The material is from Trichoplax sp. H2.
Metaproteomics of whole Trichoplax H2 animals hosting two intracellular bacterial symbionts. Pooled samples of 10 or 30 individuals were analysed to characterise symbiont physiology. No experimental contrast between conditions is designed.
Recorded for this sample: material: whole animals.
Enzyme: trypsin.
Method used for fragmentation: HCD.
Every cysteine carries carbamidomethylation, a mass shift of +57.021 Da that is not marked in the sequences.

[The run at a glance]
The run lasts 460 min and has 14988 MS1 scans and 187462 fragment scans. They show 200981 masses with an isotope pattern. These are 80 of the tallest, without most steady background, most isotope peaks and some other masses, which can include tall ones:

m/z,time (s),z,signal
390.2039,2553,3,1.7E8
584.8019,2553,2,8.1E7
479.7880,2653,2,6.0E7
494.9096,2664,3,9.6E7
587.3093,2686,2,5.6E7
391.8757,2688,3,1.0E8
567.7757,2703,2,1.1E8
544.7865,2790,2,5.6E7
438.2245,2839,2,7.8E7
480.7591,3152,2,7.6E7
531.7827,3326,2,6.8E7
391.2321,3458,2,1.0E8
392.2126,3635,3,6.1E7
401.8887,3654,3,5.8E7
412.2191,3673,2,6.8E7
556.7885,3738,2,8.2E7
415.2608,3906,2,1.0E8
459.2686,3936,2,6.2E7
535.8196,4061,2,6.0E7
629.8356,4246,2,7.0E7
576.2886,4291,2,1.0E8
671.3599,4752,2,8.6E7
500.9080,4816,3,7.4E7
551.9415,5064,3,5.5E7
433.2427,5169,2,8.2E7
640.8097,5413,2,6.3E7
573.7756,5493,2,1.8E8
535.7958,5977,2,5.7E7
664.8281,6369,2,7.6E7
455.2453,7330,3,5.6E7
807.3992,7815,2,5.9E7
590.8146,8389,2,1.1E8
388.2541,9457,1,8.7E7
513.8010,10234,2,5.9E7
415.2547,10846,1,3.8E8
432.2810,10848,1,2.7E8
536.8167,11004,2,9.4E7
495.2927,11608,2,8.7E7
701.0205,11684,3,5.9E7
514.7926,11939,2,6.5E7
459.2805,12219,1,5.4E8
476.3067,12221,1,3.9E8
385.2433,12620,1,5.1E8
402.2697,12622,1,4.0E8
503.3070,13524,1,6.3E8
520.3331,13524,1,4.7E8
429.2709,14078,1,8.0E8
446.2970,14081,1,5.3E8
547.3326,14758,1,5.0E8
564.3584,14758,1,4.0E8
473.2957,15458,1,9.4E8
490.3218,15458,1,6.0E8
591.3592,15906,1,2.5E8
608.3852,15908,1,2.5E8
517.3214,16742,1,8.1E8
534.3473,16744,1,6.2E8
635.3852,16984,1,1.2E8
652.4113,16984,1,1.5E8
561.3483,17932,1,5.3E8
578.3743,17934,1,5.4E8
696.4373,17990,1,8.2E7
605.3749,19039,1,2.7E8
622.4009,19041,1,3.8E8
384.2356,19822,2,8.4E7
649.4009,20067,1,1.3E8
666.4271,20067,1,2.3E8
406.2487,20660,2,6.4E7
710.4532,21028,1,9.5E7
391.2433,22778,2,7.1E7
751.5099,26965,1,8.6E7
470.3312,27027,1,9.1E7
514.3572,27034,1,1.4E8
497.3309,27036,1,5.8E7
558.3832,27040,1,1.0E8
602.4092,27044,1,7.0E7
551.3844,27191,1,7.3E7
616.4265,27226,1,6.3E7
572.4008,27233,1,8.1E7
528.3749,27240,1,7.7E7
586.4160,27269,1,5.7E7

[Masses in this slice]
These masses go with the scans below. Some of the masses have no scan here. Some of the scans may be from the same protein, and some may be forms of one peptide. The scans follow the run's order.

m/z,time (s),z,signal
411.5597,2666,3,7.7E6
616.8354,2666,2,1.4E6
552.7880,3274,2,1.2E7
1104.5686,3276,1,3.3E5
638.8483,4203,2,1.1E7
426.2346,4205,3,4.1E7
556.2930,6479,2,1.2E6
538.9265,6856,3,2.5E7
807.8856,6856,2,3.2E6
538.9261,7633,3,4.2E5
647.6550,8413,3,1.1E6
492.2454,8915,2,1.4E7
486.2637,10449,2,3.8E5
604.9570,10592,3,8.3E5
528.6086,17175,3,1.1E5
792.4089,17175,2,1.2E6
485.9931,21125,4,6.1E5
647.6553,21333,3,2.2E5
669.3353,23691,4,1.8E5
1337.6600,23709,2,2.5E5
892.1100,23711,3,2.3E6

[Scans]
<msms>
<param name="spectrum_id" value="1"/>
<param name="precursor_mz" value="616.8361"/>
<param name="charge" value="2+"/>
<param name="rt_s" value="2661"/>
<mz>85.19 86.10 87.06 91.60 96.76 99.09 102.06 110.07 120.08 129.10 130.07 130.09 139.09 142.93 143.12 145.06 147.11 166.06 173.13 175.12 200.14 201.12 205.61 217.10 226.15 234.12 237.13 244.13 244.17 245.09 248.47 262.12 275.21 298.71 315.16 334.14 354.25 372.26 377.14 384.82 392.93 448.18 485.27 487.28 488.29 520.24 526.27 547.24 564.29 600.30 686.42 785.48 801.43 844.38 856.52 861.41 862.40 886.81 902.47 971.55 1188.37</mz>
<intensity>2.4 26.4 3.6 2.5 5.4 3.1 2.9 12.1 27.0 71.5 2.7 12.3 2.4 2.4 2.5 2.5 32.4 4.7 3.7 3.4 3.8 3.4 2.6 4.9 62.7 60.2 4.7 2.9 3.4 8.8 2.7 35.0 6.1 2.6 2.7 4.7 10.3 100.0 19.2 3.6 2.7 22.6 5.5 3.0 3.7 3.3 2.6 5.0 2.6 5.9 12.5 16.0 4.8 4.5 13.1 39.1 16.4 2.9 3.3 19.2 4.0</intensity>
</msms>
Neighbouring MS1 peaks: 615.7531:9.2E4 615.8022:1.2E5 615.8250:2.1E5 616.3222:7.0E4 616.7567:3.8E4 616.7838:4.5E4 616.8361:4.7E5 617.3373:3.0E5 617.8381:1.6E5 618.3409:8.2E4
Putative peptide: NFDAVAKDPKK
Confidence: very high
Interpreted peaks: y1 +K 147.11, y2 +K 275.21, y3 +P 372.26, y4 +D 487.28, y6 +AK 686.42, y7 +V 785.48, y8 +A 856.52, y9 +D 971.55, b2 +NF 262.12, b3 +D 377.14, b4 +A 448.18, b5 +V 547.24, b8 +AKD 861.41, y1-H2O 129.10, y1-NH3 130.09, y3-H2O 354.25, b2-NH3 245.09, b8-NH3 844.38, a1 87.06, a2 234.12, int. AK 200.14, int. PK 226.15, int. KD 244.13, int. AKD 315.16, int. FDA 334.14, imm. F 120.08

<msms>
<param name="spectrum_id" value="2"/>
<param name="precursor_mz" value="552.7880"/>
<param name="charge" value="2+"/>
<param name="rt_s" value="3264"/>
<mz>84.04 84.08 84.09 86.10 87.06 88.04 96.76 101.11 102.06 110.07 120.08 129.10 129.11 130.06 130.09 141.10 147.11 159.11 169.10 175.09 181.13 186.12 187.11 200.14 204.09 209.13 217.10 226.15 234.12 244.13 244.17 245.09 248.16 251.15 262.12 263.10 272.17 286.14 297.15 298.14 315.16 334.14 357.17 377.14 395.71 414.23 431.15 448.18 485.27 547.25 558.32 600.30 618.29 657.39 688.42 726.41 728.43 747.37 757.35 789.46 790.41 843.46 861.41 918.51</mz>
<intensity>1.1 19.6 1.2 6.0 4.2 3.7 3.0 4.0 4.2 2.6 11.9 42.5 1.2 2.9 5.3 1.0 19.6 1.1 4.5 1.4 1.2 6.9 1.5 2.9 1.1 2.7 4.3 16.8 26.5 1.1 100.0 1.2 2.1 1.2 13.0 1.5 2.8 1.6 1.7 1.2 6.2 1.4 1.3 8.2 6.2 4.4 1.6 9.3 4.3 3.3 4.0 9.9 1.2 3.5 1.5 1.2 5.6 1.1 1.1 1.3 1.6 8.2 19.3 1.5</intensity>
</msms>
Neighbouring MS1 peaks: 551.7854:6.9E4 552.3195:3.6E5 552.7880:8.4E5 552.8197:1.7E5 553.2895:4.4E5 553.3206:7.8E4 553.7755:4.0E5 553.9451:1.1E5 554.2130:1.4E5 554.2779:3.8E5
Compared with scan 1, this peptide measures about 128.10 Da lighter. Recurring here: scan 1's b2, b3, b4, b5, b8 and y1. Moved by the same mass: scan 1's y3 to 244.17 (y2 here), y6 to 558.32 (y5 here), y7 to 657.39 (y6 here), y8 to 728.43 (y7 here), y9 to 843.46 (y8 here).
Putative peptide: NFDAVAKDPK
Confidence: very high
Interpreted peaks: y1 +K 147.11, y2 +P 244.17, y5 +AKD 558.32, y6 +V 657.39, y7 +A 728.43, y8 +D 843.46, b2 +NF 262.12, b3 +D 377.14, b4 +A 448.18, b5 +V 547.25, b6 +A 618.29, b8 +KD 861.41, y1-H2O 129.10, y1-NH3 130.09, y2-H2O 226.15, b2-NH3 245.09, b4-NH3 431.15, a1 87.06, a2 234.12, int. AK 200.14, int. KD 244.13, int. FD 263.10, int. DAV 286.14, int. AKD 315.16, int. FDA 334.14, int. DAVA 357.17, int. VAKD 414.23, imm. K-NH3 84.08, imm. D 88.04, imm. K 101.11, imm. F 120.08

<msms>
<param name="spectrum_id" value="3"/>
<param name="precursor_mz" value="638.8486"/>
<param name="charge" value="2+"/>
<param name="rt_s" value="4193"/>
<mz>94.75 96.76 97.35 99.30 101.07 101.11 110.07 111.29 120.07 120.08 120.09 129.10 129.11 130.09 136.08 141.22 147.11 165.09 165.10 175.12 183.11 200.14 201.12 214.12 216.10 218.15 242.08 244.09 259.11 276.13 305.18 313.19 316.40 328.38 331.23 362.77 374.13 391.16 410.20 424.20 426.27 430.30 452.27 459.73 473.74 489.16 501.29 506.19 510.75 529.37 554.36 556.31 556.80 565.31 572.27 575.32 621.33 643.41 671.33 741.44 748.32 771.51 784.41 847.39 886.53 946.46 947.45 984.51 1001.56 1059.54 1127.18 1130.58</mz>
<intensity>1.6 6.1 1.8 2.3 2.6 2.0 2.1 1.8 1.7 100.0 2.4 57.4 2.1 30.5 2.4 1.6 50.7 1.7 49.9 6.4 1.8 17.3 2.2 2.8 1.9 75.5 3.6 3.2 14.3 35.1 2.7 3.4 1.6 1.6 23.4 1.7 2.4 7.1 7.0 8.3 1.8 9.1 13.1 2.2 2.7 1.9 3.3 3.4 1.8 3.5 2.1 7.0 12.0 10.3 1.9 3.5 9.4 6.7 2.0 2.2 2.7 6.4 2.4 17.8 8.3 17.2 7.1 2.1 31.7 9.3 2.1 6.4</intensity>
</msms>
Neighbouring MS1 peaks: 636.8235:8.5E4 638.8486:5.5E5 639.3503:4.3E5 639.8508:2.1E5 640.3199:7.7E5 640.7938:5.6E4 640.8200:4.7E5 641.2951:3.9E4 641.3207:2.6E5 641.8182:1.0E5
Putative peptide: FQDDKNVVIAK
Confidence: very high
Interpreted peaks: y1 +K 147.11, y2 +A 218.15, y3 +I 331.23, y4 +V 430.30, y5 +V 529.37, y6 +N 643.41, y7 +K 771.51, y8 +D 886.53, y9 +D 1001.56, y9++ 501.29, y10++ +Q 565.31, b2 +FQ 276.13, b3 +D 391.16, b4 +D 506.19, b6 +KN 748.32, b7 +V 847.39, b7++ 424.20, b8 +V 946.46, b8++ 473.74, b9 +I 1059.54, b10 +A 1130.58, y1-H2O 129.10, y1-NH3 130.09, y2-H2O 200.14, y2-NH3 201.12, y10-H2O++ 556.31, b2-NH3 259.11, b3-NH3 374.13, b4-NH3 489.16, int. NV 214.12, int. QD-CO 216.10, int. QD 244.09, int. NVV 313.19, int. NVVI 426.27, imm. Q 101.07, imm. K 101.11, imm. F 120.08

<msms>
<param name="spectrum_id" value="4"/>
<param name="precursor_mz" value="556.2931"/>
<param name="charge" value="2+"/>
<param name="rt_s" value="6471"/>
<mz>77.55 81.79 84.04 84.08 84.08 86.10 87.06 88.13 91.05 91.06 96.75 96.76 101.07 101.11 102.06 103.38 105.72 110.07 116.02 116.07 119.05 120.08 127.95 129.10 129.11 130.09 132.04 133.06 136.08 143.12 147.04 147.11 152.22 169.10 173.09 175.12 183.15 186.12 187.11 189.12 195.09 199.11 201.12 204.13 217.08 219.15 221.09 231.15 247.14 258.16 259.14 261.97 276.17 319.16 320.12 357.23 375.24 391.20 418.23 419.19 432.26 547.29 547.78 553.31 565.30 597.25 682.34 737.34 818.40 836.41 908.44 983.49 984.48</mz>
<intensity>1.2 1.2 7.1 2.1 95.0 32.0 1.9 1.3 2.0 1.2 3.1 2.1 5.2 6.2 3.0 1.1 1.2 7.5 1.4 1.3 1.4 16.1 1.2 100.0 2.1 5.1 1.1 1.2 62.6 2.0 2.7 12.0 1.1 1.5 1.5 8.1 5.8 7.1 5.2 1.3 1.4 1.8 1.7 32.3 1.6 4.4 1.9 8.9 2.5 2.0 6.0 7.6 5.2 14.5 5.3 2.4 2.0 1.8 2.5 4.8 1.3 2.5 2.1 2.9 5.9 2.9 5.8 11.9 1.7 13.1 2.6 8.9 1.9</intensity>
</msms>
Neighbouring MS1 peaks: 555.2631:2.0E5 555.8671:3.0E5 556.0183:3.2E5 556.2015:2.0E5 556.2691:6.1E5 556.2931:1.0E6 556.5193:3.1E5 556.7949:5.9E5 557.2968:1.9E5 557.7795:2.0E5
Putative peptide: KFVGDFVDGK
Confidence: very high
Interpreted peaks: y1 +K 147.11, y2 +G 204.13, y3 +D 319.16, y4 +V 418.23, y5 +F 565.30, y7 +GD 737.34, y8 +V 836.41, y9 +F 983.49, b2 +KF 276.17, b3 +V 375.24, b4 +G 432.26, b5 +D 547.29, b8 +FVD 908.44, y1-H2O 129.10, y1-NH3 130.09, y2-H2O 186.12, y2-NH3 187.11, y8-H2O 818.40, b2-H2O 258.16, b2-NH3 259.14, b3-H2O 357.23, a1 101.11, precursor-NH3++ 547.78, int. GDF 320.12, int. FVGD 419.19, imm. K-NH3 84.08, imm. F 120.08

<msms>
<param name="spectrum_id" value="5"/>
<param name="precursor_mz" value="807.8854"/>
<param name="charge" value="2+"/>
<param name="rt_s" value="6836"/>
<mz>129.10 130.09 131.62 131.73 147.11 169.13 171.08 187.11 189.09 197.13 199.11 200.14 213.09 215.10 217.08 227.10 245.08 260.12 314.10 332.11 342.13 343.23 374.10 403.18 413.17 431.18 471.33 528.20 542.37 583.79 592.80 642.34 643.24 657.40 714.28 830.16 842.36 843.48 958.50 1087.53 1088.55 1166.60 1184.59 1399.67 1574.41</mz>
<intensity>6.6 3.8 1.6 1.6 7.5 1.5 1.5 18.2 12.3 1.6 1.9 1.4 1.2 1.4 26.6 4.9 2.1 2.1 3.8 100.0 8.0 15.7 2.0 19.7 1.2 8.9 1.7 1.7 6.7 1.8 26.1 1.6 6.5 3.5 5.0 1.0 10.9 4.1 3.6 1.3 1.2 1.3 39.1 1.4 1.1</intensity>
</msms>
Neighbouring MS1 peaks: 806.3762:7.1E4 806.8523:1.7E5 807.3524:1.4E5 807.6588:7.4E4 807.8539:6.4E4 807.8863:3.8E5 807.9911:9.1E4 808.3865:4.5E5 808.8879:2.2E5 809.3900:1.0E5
Putative peptide: SEDVPEDWDAKPVK
Confidence: very high
Interpreted peaks: y1 +K 147.11, y3 +PV 343.23, y4 +K 471.33, y5 +A 542.37, y6 +D 657.40, y7 +W 843.48, y8 +D 958.50, y9 +E 1087.53, y10 +P 1184.59, y10++ 592.80, y11++ +V 642.34, b2 +SE 217.08, b3 +D 332.11, b4 +V 431.18, y1-H2O 129.10, y1-NH3 130.09, y10-H2O 1166.60, y10-H2O++ 583.79, b3-H2O 314.10, b4-H2O 413.17, a2 189.09, a4 403.18, int. VP-CO 169.13, int. DV-CO 187.11, int. VP 197.13, int. PE-CO 199.11, int. AK 200.14, int. DV 215.10, int. PE 227.10, int. ED 245.08, int. PED 342.13, int. PEDW 528.20, int. PEDWD 643.24, int. PEDWDA 714.28

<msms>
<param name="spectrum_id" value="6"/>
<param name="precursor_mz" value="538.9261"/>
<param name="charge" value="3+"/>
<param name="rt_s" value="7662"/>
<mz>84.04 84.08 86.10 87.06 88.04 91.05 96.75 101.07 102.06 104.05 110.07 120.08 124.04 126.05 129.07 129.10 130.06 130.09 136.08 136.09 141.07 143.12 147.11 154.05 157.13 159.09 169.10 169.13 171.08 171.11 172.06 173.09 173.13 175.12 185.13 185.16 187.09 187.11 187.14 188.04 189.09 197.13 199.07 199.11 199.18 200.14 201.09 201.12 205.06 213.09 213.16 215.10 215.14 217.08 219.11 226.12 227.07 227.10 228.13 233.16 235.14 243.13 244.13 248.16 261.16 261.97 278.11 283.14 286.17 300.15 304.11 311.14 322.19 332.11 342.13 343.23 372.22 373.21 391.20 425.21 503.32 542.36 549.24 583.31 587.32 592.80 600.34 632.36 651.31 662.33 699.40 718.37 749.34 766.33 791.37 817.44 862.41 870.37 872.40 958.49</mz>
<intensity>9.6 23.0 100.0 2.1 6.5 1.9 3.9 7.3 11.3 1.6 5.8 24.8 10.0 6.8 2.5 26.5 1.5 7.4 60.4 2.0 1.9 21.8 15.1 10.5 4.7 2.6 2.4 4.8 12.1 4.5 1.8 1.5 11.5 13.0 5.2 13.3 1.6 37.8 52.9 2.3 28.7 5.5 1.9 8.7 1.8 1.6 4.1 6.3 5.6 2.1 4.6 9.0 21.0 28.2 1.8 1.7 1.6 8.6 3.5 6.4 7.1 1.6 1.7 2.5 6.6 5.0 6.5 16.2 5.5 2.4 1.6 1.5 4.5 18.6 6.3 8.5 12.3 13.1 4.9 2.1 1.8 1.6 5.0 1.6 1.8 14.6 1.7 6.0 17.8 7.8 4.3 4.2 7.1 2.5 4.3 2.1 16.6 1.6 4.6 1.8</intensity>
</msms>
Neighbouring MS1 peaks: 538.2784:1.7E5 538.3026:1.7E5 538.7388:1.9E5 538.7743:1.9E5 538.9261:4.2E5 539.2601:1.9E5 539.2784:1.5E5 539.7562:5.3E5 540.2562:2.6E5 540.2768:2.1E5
The same neutral mass as scan 5, at another charge, but 14 min later. Recurring here: scan 5's b2, b3, y1, y3, y5 and y10++.
Putative peptide: SEDVPEDWDAKPVK
Confidence: high
Interpreted peaks: y1 +K 147.11, y3 +PV 343.23, y5 +AK 542.36, y10++ 592.80, b2 +SE 217.08, b3 +D 332.11, y1-H2O 129.10, y1-NH3 130.09, b2-H2O 199.07, a2 189.09, a3 304.11, imm. E-H2O 84.04, imm. K-NH3 84.08, imm. D 88.04, imm. E 102.06, imm. W 159.09

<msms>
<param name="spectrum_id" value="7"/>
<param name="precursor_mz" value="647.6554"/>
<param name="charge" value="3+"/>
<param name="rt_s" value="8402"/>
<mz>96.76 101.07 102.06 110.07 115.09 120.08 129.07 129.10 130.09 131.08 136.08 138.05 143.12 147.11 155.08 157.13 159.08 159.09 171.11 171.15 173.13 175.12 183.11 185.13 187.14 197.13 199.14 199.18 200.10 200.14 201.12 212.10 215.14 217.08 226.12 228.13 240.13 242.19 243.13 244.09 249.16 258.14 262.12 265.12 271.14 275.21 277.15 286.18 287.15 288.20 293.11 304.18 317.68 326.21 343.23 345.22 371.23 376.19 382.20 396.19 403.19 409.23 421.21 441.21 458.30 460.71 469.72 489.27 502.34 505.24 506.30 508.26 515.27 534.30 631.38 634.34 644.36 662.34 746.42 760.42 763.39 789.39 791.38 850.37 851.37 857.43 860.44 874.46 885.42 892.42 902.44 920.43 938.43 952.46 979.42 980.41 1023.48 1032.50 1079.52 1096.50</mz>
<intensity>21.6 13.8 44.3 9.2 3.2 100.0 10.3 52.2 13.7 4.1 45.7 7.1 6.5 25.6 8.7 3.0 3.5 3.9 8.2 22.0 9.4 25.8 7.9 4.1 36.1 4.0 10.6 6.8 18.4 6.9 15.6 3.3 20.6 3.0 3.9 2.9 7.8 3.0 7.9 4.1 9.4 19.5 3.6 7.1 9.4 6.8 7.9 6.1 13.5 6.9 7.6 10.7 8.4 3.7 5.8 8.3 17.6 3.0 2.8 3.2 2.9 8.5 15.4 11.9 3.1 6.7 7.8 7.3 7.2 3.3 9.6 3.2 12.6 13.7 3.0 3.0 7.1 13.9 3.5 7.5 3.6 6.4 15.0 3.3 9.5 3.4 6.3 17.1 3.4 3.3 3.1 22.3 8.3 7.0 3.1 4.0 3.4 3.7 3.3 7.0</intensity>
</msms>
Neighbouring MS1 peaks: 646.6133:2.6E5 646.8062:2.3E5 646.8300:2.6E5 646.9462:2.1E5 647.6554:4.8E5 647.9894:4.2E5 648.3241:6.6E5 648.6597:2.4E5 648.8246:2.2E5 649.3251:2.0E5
Putative peptide: FRPNFEEFNEENLKK
Confidence: very high
Interpreted peaks: y1 +K 147.11, y2 +K 275.21, y4 +NL 502.34, y5 +E 631.38, y6 +E 760.42, y7 +N 874.46, b2 +FR 304.18, b4 +PN 515.27, b4++ 258.14, b5 +F 662.34, b6 +E 791.38, b6++ 396.19, b7 +E 920.43, b7++ 460.71, y1-H2O 129.10, y1-NH3 130.09, y7-NH3 857.43, b2-NH3 287.15, a5 634.34, a6 763.39, a7 892.42, imm. E 102.06, imm. F 120.08

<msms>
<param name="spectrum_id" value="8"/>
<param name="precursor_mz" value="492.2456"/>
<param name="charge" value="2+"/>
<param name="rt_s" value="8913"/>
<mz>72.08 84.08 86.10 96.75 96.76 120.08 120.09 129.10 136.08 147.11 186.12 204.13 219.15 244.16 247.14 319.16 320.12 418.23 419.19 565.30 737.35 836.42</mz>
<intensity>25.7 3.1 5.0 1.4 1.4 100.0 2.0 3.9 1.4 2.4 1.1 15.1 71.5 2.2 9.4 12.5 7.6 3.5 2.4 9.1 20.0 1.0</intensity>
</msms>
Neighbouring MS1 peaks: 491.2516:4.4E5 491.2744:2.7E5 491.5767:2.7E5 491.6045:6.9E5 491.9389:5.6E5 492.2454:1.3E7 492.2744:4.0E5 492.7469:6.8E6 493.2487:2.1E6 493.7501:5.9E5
Against scan 4, this peptide measures about 128.09 Da lighter. The peaks in common include scan 4's y1, y2, y3, y4, y5, y7 and y8. Moved by the same mass: that scan's b3 to 247.14 (b2 here), b5 to 419.19 (b4 here).
Putative peptide: FVGDFVDGK
Confidence: very high
Interpreted peaks: y1 +K 147.11, y2 +G 204.13, y3 +D 319.16, y4 +V 418.23, y5 +F 565.30, y7 +GD 737.35, y8 +V 836.42, b2 +FV 247.14, b4 +GD 419.19, y1-H2O 129.10, y2-H2O 186.12, a2 219.15, int. GDF 320.12, imm. V 72.08, imm. K-NH3 84.08, imm. F 120.08

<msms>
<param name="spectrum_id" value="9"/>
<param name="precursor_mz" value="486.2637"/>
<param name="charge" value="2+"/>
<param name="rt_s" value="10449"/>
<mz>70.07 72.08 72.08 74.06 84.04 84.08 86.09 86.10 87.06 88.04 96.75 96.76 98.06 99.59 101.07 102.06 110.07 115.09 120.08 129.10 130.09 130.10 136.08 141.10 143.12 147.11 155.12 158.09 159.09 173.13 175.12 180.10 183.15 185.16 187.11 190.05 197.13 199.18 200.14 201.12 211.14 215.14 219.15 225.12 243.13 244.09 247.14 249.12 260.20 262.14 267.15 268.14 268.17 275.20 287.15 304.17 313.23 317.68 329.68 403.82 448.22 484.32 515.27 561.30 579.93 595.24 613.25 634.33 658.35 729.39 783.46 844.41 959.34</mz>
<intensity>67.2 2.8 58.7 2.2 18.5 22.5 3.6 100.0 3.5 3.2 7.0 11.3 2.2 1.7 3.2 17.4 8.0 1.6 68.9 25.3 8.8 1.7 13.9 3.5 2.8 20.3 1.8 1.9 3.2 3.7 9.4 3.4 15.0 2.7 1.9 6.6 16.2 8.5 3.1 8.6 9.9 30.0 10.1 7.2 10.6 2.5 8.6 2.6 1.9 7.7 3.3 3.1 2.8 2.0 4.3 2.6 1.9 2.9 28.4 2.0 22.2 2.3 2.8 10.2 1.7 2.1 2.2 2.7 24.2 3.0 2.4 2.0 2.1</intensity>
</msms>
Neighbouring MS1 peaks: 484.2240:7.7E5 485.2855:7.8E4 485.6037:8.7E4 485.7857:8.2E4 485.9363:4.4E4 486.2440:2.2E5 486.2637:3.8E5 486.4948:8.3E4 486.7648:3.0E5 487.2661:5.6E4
Putative peptide: ELAPIWDK
Confidence: very high
Interpreted peaks: y1 +K 147.11, y2 +D 262.14, y3 +W 448.22, y4 +I 561.30, y5 +P 658.35, y5++ 329.68, y6 +A 729.39, b2 +EL 243.13, y1-H2O 129.10, y1-NH3 130.09, b2-H2O 225.12, a1 102.06, a2 215.14, int. PI-CO 183.15, int. PI 211.14, imm. P 70.07, imm. E-H2O 84.04, imm. K-NH3 84.08, imm. L/I 86.10, imm. D 88.04, imm. W 159.09

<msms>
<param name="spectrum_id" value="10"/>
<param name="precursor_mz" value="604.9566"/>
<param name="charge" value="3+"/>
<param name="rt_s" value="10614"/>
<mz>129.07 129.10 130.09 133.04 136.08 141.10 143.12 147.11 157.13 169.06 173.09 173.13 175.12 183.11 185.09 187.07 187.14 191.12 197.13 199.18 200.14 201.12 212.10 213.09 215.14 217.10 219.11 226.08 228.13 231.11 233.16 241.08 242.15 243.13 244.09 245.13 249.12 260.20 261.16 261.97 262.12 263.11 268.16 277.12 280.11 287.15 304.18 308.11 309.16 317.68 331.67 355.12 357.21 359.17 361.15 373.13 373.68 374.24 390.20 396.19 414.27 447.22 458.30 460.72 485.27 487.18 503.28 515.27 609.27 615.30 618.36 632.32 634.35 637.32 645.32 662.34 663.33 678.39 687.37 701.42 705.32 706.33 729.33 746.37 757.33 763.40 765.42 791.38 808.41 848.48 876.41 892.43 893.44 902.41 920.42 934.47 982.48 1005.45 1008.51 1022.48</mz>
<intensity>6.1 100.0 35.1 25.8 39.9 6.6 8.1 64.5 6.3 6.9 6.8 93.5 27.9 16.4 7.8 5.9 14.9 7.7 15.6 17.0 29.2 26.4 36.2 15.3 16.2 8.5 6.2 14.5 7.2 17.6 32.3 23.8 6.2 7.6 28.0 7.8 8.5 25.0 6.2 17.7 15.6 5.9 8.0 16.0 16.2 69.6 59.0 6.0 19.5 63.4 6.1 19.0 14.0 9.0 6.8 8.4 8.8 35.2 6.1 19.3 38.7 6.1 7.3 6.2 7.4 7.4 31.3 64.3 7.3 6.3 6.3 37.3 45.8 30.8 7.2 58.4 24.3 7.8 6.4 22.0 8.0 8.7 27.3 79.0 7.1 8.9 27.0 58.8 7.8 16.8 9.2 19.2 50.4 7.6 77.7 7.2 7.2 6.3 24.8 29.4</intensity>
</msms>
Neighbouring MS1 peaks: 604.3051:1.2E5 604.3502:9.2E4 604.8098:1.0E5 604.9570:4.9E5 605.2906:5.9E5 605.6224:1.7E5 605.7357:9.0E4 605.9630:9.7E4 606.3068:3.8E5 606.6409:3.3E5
Relative to scan 7, the neutral mass is about 128.10 Da lighter. Recurring here: scan 7's b2, b4, b5, b6, b6++, b7 and y1. Shifted by that mass: that scan's y4 to 374.24 (y3 here), y5 to 503.28 (y4 here), y6 to 632.32 (y5 here), y7 to 746.37 (y6 here).
Putative peptide: FRPNFEEFNEENLK
Confidence: very high
Interpreted peaks: y1 +K 147.11, y2 +L 260.20, y3 +N 374.24, y4 +E 503.28, y5 +E 632.32, y6 +N 746.37, y6++ 373.68, y7 +F 893.44, y7++ 447.22, y8 +E 1022.48, b2 +FR 304.18, b4 +PN 515.27, b5 +F 662.34, b5++ 331.67, b6 +E 791.38, b6++ 396.19, b7 +E 920.42, y1-H2O 129.10, y1-NH3 130.09, y3-NH3 357.21, y4-H2O 485.27, y6-NH3 729.33, y7-NH3 876.41, y8-NH3 1005.45, b2-NH3 287.15, b5-NH3 645.32, b7-H2O 902.41, a5 634.35, a7 892.43, int. NL-CO 200.14, int. PN 212.10, int. NE-H2O 226.08, int. NL 228.13, int. NE 244.09, int. FE-CO 249.12, int. NF 262.12, int. FE 277.12, int. NEE-H2O 355.12, int. PNF 359.17, int. NEE 373.13, int. NEEN 487.18

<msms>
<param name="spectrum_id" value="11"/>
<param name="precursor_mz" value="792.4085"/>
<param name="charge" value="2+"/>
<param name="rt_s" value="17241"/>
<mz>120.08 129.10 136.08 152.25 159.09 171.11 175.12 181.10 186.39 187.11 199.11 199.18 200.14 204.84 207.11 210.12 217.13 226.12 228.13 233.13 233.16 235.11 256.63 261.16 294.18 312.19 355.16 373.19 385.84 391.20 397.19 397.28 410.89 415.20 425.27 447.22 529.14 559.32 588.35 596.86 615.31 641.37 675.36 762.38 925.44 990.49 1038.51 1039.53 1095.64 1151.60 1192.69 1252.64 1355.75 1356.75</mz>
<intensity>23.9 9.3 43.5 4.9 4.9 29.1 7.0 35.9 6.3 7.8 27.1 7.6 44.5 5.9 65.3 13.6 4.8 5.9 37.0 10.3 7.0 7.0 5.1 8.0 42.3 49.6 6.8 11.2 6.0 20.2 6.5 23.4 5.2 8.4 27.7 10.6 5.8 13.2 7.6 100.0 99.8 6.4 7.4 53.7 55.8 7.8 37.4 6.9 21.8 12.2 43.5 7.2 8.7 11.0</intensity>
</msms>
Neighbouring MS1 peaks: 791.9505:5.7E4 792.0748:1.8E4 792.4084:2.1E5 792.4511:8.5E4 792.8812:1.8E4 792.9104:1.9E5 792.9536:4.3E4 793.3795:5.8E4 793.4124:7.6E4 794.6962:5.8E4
Putative peptide: SFPTLIYFPAGENK
Confidence: very high
Interpreted peaks: y2 +NK 261.16, y4 +GE 447.22, y6 +PA 615.31, y7 +F 762.38, y8 +Y 925.44, y9 +I 1038.51, y10 +L 1151.60, y11 +T 1252.64, y12++ +P 675.36, b2 +SF 235.11, y1-H2O 129.10, y7-NH3++ 373.19, b4-H2O 415.20, b6-H2O 641.37, a2 207.11, int. PAG 226.12, int. PTL-H2O 294.18, int. PTL 312.19, int. PAGE 355.16, int. PTLI 425.27, imm. F 120.08, imm. Y 136.08
Likely co-fragmented peptide: QVYPPINVLPSLSR, 2+, precursor 791.95. Ions: y1 175.12, b2 228.13, b3 391.20, y5 559.32, y10 1095.64, y11 1192.69

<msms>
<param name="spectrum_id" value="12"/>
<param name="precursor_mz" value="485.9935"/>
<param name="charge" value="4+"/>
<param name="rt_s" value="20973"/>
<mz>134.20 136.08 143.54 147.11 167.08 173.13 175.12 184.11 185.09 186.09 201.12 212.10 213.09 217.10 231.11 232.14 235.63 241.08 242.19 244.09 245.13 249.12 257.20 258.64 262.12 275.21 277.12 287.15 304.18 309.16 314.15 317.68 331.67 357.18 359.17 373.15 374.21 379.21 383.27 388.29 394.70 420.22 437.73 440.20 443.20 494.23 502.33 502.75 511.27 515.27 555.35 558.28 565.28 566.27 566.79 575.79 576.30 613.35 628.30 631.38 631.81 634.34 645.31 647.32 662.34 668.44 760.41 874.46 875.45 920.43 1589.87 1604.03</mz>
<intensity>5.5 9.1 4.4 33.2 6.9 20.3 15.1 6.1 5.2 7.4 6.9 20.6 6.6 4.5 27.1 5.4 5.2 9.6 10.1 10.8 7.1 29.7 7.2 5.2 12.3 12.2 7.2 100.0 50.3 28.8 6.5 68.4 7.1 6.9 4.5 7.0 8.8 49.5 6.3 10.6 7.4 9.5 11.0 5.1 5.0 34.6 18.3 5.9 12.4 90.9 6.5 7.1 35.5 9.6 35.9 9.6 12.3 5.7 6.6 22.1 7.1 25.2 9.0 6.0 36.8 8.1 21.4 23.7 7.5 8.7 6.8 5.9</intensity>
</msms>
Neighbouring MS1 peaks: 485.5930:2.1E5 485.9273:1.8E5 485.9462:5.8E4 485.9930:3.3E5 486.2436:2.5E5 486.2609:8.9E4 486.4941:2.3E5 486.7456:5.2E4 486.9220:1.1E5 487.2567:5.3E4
Same neutral mass as scan 7, in a different charge state, but 210 min later. Shared peaks include that scan's b5, b7, y1, y2, y4, y5, y6 and y7.
Putative peptide: FRPNFEEFNEENLKK
Confidence: very high
Interpreted peaks: y1 +K 147.11, y2 +K 275.21, y3 +L 388.29, y4 +N 502.33, y5 +E 631.38, y6 +E 760.41, y7 +N 874.46, y7++ 437.73, y8++ +F 511.27, y9++ +E 575.79, b2 +FR 304.18, b4 +PN 515.27, b5 +F 662.34, b5++ 331.67, b7 +EE 920.43, y2-H2O 257.20, y8-NH3++ 502.75, y9-H2O++ 566.79, b2-NH3 287.15, b5-NH3 645.31, a5 634.34, int. PN-CO 184.11, int. PN 212.10, int. LK 242.19, int. NE 244.09, int. FE-CO 249.12, int. NF 262.12, int. FE 277.12, int. ENL 357.18, int. PNF 359.17

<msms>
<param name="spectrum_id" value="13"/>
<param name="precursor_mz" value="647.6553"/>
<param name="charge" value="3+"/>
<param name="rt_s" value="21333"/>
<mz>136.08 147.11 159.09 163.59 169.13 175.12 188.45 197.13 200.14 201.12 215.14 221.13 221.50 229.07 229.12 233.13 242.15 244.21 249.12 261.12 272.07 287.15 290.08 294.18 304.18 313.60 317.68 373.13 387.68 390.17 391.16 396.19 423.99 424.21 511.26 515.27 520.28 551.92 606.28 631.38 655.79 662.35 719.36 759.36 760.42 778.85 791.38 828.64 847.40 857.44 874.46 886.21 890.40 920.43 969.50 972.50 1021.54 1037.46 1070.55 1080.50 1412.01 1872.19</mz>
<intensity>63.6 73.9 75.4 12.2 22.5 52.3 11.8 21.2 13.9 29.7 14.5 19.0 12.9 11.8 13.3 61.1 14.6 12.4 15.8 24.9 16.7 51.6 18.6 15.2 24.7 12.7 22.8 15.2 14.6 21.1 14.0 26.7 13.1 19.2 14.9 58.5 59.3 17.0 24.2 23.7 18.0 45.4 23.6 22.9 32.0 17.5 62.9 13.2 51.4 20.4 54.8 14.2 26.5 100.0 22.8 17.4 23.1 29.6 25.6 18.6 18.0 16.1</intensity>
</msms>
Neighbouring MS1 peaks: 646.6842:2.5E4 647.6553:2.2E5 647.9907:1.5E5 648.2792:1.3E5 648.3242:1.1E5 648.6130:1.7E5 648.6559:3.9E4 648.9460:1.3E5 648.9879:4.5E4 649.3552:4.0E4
The same precursor as scan 7, but 216 min later. Recurring here: that scan's b5, b6, b6++, b7, y1, y5, y6 and y7.
Putative peptide: FRPNFEEFNEENLKK
Confidence: very high
Interpreted peaks: y1 +K 147.11, y5 631.38, y6 +E 760.42, y7 +N 874.46, y8 +F 1021.54, b2 +FR 304.18, b4 +PN 515.27, b5 +F 662.35, b6 +E 791.38, b6++ 396.19, b7 +E 920.43, b10++ +FNE 655.79, y7-NH3 857.44, b2-NH3 287.15, b6-NH3++ 387.68, int. NEE 373.13, int. NFE 391.16

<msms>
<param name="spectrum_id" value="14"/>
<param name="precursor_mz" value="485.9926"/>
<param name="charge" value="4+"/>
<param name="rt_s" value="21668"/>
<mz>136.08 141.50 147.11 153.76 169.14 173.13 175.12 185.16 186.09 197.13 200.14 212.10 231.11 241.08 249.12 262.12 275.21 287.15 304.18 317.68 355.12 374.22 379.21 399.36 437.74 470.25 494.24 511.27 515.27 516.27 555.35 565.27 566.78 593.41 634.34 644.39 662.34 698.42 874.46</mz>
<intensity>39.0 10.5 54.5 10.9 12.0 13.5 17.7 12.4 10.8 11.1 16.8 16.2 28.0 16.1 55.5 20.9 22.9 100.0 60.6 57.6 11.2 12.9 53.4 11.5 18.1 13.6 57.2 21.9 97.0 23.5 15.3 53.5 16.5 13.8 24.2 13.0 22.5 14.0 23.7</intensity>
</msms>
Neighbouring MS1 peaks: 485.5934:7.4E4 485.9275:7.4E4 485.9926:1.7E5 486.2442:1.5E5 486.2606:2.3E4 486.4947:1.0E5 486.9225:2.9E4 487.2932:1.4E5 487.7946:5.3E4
The same neutral mass as scan 13, at another charge, but 6 min later. Recurring here: scan 13's b2, b4, b5, y1 and y7.
Putative peptide: FRPNFEEFNEENLKK
Confidence: very high
Interpreted peaks: y1 +K 147.11, y2 +K 275.21, y7 874.46, y7++ 437.74, y8++ +F 511.27, b2 +FR 304.18, b4 +PN 515.27, b5 +F 662.34, y9-H2O++ 566.78, b2-NH3 287.15, a5 634.34

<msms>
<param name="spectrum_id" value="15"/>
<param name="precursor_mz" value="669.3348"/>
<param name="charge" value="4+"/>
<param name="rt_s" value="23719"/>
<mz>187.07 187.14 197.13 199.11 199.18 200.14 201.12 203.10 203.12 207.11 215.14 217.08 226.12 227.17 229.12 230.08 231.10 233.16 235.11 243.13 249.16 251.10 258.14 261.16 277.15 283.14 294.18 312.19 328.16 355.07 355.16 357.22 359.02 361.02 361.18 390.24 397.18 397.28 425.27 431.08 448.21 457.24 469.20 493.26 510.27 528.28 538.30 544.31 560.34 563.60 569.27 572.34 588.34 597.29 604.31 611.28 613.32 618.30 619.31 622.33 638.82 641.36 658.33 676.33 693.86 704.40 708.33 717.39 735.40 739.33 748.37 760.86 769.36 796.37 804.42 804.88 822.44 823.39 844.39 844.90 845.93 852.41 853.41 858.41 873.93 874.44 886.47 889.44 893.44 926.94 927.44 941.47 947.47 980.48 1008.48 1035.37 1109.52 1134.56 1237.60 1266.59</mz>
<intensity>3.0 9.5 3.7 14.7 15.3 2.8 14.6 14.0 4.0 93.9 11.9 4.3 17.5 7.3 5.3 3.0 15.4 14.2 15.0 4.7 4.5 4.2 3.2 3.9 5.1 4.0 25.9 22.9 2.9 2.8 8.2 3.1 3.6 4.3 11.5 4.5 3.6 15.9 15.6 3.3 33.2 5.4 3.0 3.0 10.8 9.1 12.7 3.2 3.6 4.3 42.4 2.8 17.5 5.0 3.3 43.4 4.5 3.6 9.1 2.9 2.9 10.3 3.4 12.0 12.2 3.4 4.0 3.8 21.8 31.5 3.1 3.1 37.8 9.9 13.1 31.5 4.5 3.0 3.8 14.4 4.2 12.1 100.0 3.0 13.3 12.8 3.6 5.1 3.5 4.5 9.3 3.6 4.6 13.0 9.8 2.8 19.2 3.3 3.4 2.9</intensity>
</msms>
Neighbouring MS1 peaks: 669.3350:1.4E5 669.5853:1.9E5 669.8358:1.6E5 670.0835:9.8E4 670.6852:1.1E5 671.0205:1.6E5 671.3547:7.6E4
Putative peptide: SFPTLIYFPAGENKEQIQYSGER
Confidence: very high
Interpreted peaks: y3 +GER 361.18, y4 +S 448.21, y5 +Y 611.28, y6 +Q 739.33, y7 +I 852.41, y8 +Q 980.48, y9 +E 1109.52, y10++ +K 619.31, y11++ +N 676.33, y13++ +GE 769.36, y14++ +A 804.88, y15++ +P 853.41, y15+++ 569.27, y16++ +F 926.94, y16+++ 618.30, y17++ +Y 1008.48, b2 +SF 235.11, b7 822.44, y14-NH3++ 796.37, y15-NH3++ 844.90, b5-H2O 528.28, b6-H2O 641.36, b7-H2O 804.42, a2 207.11, int. GE 187.07, int. TL-CO 187.14, int. TL-H2O 197.13, int. PT 199.11, int. LI-CO 199.18, int. TL 215.14, int. PAG 226.12, int. LI 227.17, int. IY-CO 249.16, int. YS 251.10, int. KE 258.14, int. IY 277.15, int. PTL-H2O 294.18, int. PTL 312.19, int. PAGE 355.16, int. LIY 390.24, int. PTLI 425.27, int. PAGEN 469.20, int. PTLIY 588.34, int. PAGENK 597.29, int. PTLIYF 735.40, y16++ isotope 927.44

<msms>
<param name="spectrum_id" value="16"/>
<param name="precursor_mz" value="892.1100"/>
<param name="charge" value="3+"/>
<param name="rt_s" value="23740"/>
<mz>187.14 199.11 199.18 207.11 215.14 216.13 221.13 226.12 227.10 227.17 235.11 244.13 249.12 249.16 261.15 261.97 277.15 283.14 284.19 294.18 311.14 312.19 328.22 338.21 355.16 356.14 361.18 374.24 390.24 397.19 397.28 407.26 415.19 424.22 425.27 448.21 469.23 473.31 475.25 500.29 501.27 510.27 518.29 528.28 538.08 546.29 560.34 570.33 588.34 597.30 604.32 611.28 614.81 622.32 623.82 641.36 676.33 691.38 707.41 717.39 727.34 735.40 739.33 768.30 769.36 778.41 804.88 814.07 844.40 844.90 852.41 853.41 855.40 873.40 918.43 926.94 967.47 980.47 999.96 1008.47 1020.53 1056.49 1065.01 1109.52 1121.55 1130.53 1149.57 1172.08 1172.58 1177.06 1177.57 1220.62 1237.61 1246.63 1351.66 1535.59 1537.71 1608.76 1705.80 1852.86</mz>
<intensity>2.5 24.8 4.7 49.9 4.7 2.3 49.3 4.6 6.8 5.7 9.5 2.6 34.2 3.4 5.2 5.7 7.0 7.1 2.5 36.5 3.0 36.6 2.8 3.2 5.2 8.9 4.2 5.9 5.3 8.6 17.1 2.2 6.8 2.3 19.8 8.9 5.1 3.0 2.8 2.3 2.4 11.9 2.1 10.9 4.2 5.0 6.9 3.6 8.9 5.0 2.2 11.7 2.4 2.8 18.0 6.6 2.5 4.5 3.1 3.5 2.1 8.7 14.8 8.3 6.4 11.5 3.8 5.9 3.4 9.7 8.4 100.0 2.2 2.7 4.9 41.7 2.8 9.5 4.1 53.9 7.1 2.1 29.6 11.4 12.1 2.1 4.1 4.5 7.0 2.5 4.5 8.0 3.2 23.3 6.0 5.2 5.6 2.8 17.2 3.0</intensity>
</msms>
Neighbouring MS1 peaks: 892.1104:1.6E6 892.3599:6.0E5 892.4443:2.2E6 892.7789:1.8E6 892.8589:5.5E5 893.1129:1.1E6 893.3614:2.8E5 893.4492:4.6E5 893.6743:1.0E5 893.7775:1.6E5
Same neutral mass as scan 15, in a different charge state and at about the same time. The peaks in common include scan 15's y8, y9, y11++, y13++, y14++, y15++, y16++ and y17++.
Putative peptide: SFPTLIYFPAGENKEQIQYSGER
Confidence: very high
Interpreted peaks: y3 +GER 361.18, y4 +S 448.21, y5 +Y 611.28, y6 +Q 739.33, y7 +I 852.41, y8 +Q 980.47, y9 +E 1109.52, y10 +K 1237.61, y11 +N 1351.66, y11++ 676.33, y13 +GE 1537.71, y13++ 769.36, y14 +A 1608.76, y14++ 804.88, y15 +P 1705.80, y15++ 853.41, y16 +F 1852.86, y16++ 926.94, y17++ +Y 1008.47, y18++ +I 1065.01, y19++ +L 1121.55, y20++ +T 1172.08, y21+++ +P 814.07, b2 +SF 235.11, b5 +PTL 546.29, y15-H2O++ 844.40, y15-NH3++ 844.90, y16-NH3++ 918.43, y17-NH3++ 999.96, y18-NH3++ 1056.49, b4-H2O 415.19, b5-H2O 528.28, b6-H2O 641.36, a2 207.11, a5 518.29, int. TL-CO 187.14, int. PT 199.11, int. LI-CO 199.18, int. TL 215.14, int. PAG 226.12, int. LI 227.17, int. IY-CO 249.16, int. IY 277.15, int. YF-CO 283.14, int. PTL-H2O 294.18, int. YF 311.14, int. PTL 312.19, int. TLI 328.22, int. PAGE 355.16, int. LIY 390.24, int. PTLI 425.27, int. PTLIY 588.34, int. PAGENK 597.30, int. PTLIYF 735.40, y20++ isotope 1172.58

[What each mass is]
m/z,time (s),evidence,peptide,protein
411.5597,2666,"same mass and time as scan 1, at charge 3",NFDAVAKDPKK,Protein disulfide-isomerase (B3RMN2)
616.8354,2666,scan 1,NFDAVAKDPKK,Protein disulfide-isomerase (B3RMN2)
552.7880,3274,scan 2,NFDAVAKDPK,Protein disulfide-isomerase (B3RMN2)
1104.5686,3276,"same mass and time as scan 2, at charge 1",NFDAVAKDPK,Protein disulfide-isomerase (B3RMN2)
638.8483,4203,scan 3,FQDDKNVVIAK,Protein disulfide-isomerase (B3RMN2)
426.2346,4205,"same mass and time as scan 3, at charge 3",FQDDKNVVIAK,Protein disulfide-isomerase (B3RMN2)
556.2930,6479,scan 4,KFVGDFVDGK,Protein disulfide-isomerase (B3RMN2)
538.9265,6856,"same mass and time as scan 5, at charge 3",SEDVPEDWDAKPVK,Protein disulfide-isomerase (B3RMN2)
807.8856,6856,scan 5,SEDVPEDWDAKPVK,Protein disulfide-isomerase (B3RMN2)
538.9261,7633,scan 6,SEDVPEDWDAKPVK,Protein disulfide-isomerase (B3RMN2)
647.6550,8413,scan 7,FRPNFEEFNEENLKK,Protein disulfide-isomerase (B3RMN2)
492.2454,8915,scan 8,FVGDFVDGK,Protein disulfide-isomerase (B3RMN2)
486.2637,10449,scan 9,ELAPIWDK,Protein disulfide-isomerase (B3RMN2)
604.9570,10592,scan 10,FRPNFEEFNEENLK,Protein disulfide-isomerase (B3RMN2)
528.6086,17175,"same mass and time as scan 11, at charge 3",SFPTLIYFPAGENK,Protein disulfide-isomerase (B3RMN2)
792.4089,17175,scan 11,SFPTLIYFPAGENK,Protein disulfide-isomerase (B3RMN2)
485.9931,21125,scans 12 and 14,FRPNFEEFNEENLKK,Protein disulfide-isomerase (B3RMN2)
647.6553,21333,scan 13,FRPNFEEFNEENLKK,Protein disulfide-isomerase (B3RMN2)
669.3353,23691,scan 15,SFPTLIYFPAGENKEQIQYSGER,Protein disulfide-isomerase (B3RMN2)
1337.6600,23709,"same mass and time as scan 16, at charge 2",SFPTLIYFPAGENKEQIQYSGER,Protein disulfide-isomerase (B3RMN2)
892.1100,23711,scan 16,SFPTLIYFPAGENKEQIQYSGER,Protein disulfide-isomerase (B3RMN2)

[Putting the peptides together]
- Scans 1, 2, 3, 4, 5, 6, 7, 8, 9, 10, 11, 12, 13, 14, 15 and 16: 11 peptides of Protein disulfide-isomerase (TRIADDRAFT_52862, B3RMN2, Trichoplax adhaerens). These scans cover residues 309-332, 339-352, 358-368, 384-391, 396-406 and 421-443 of its 491 residues.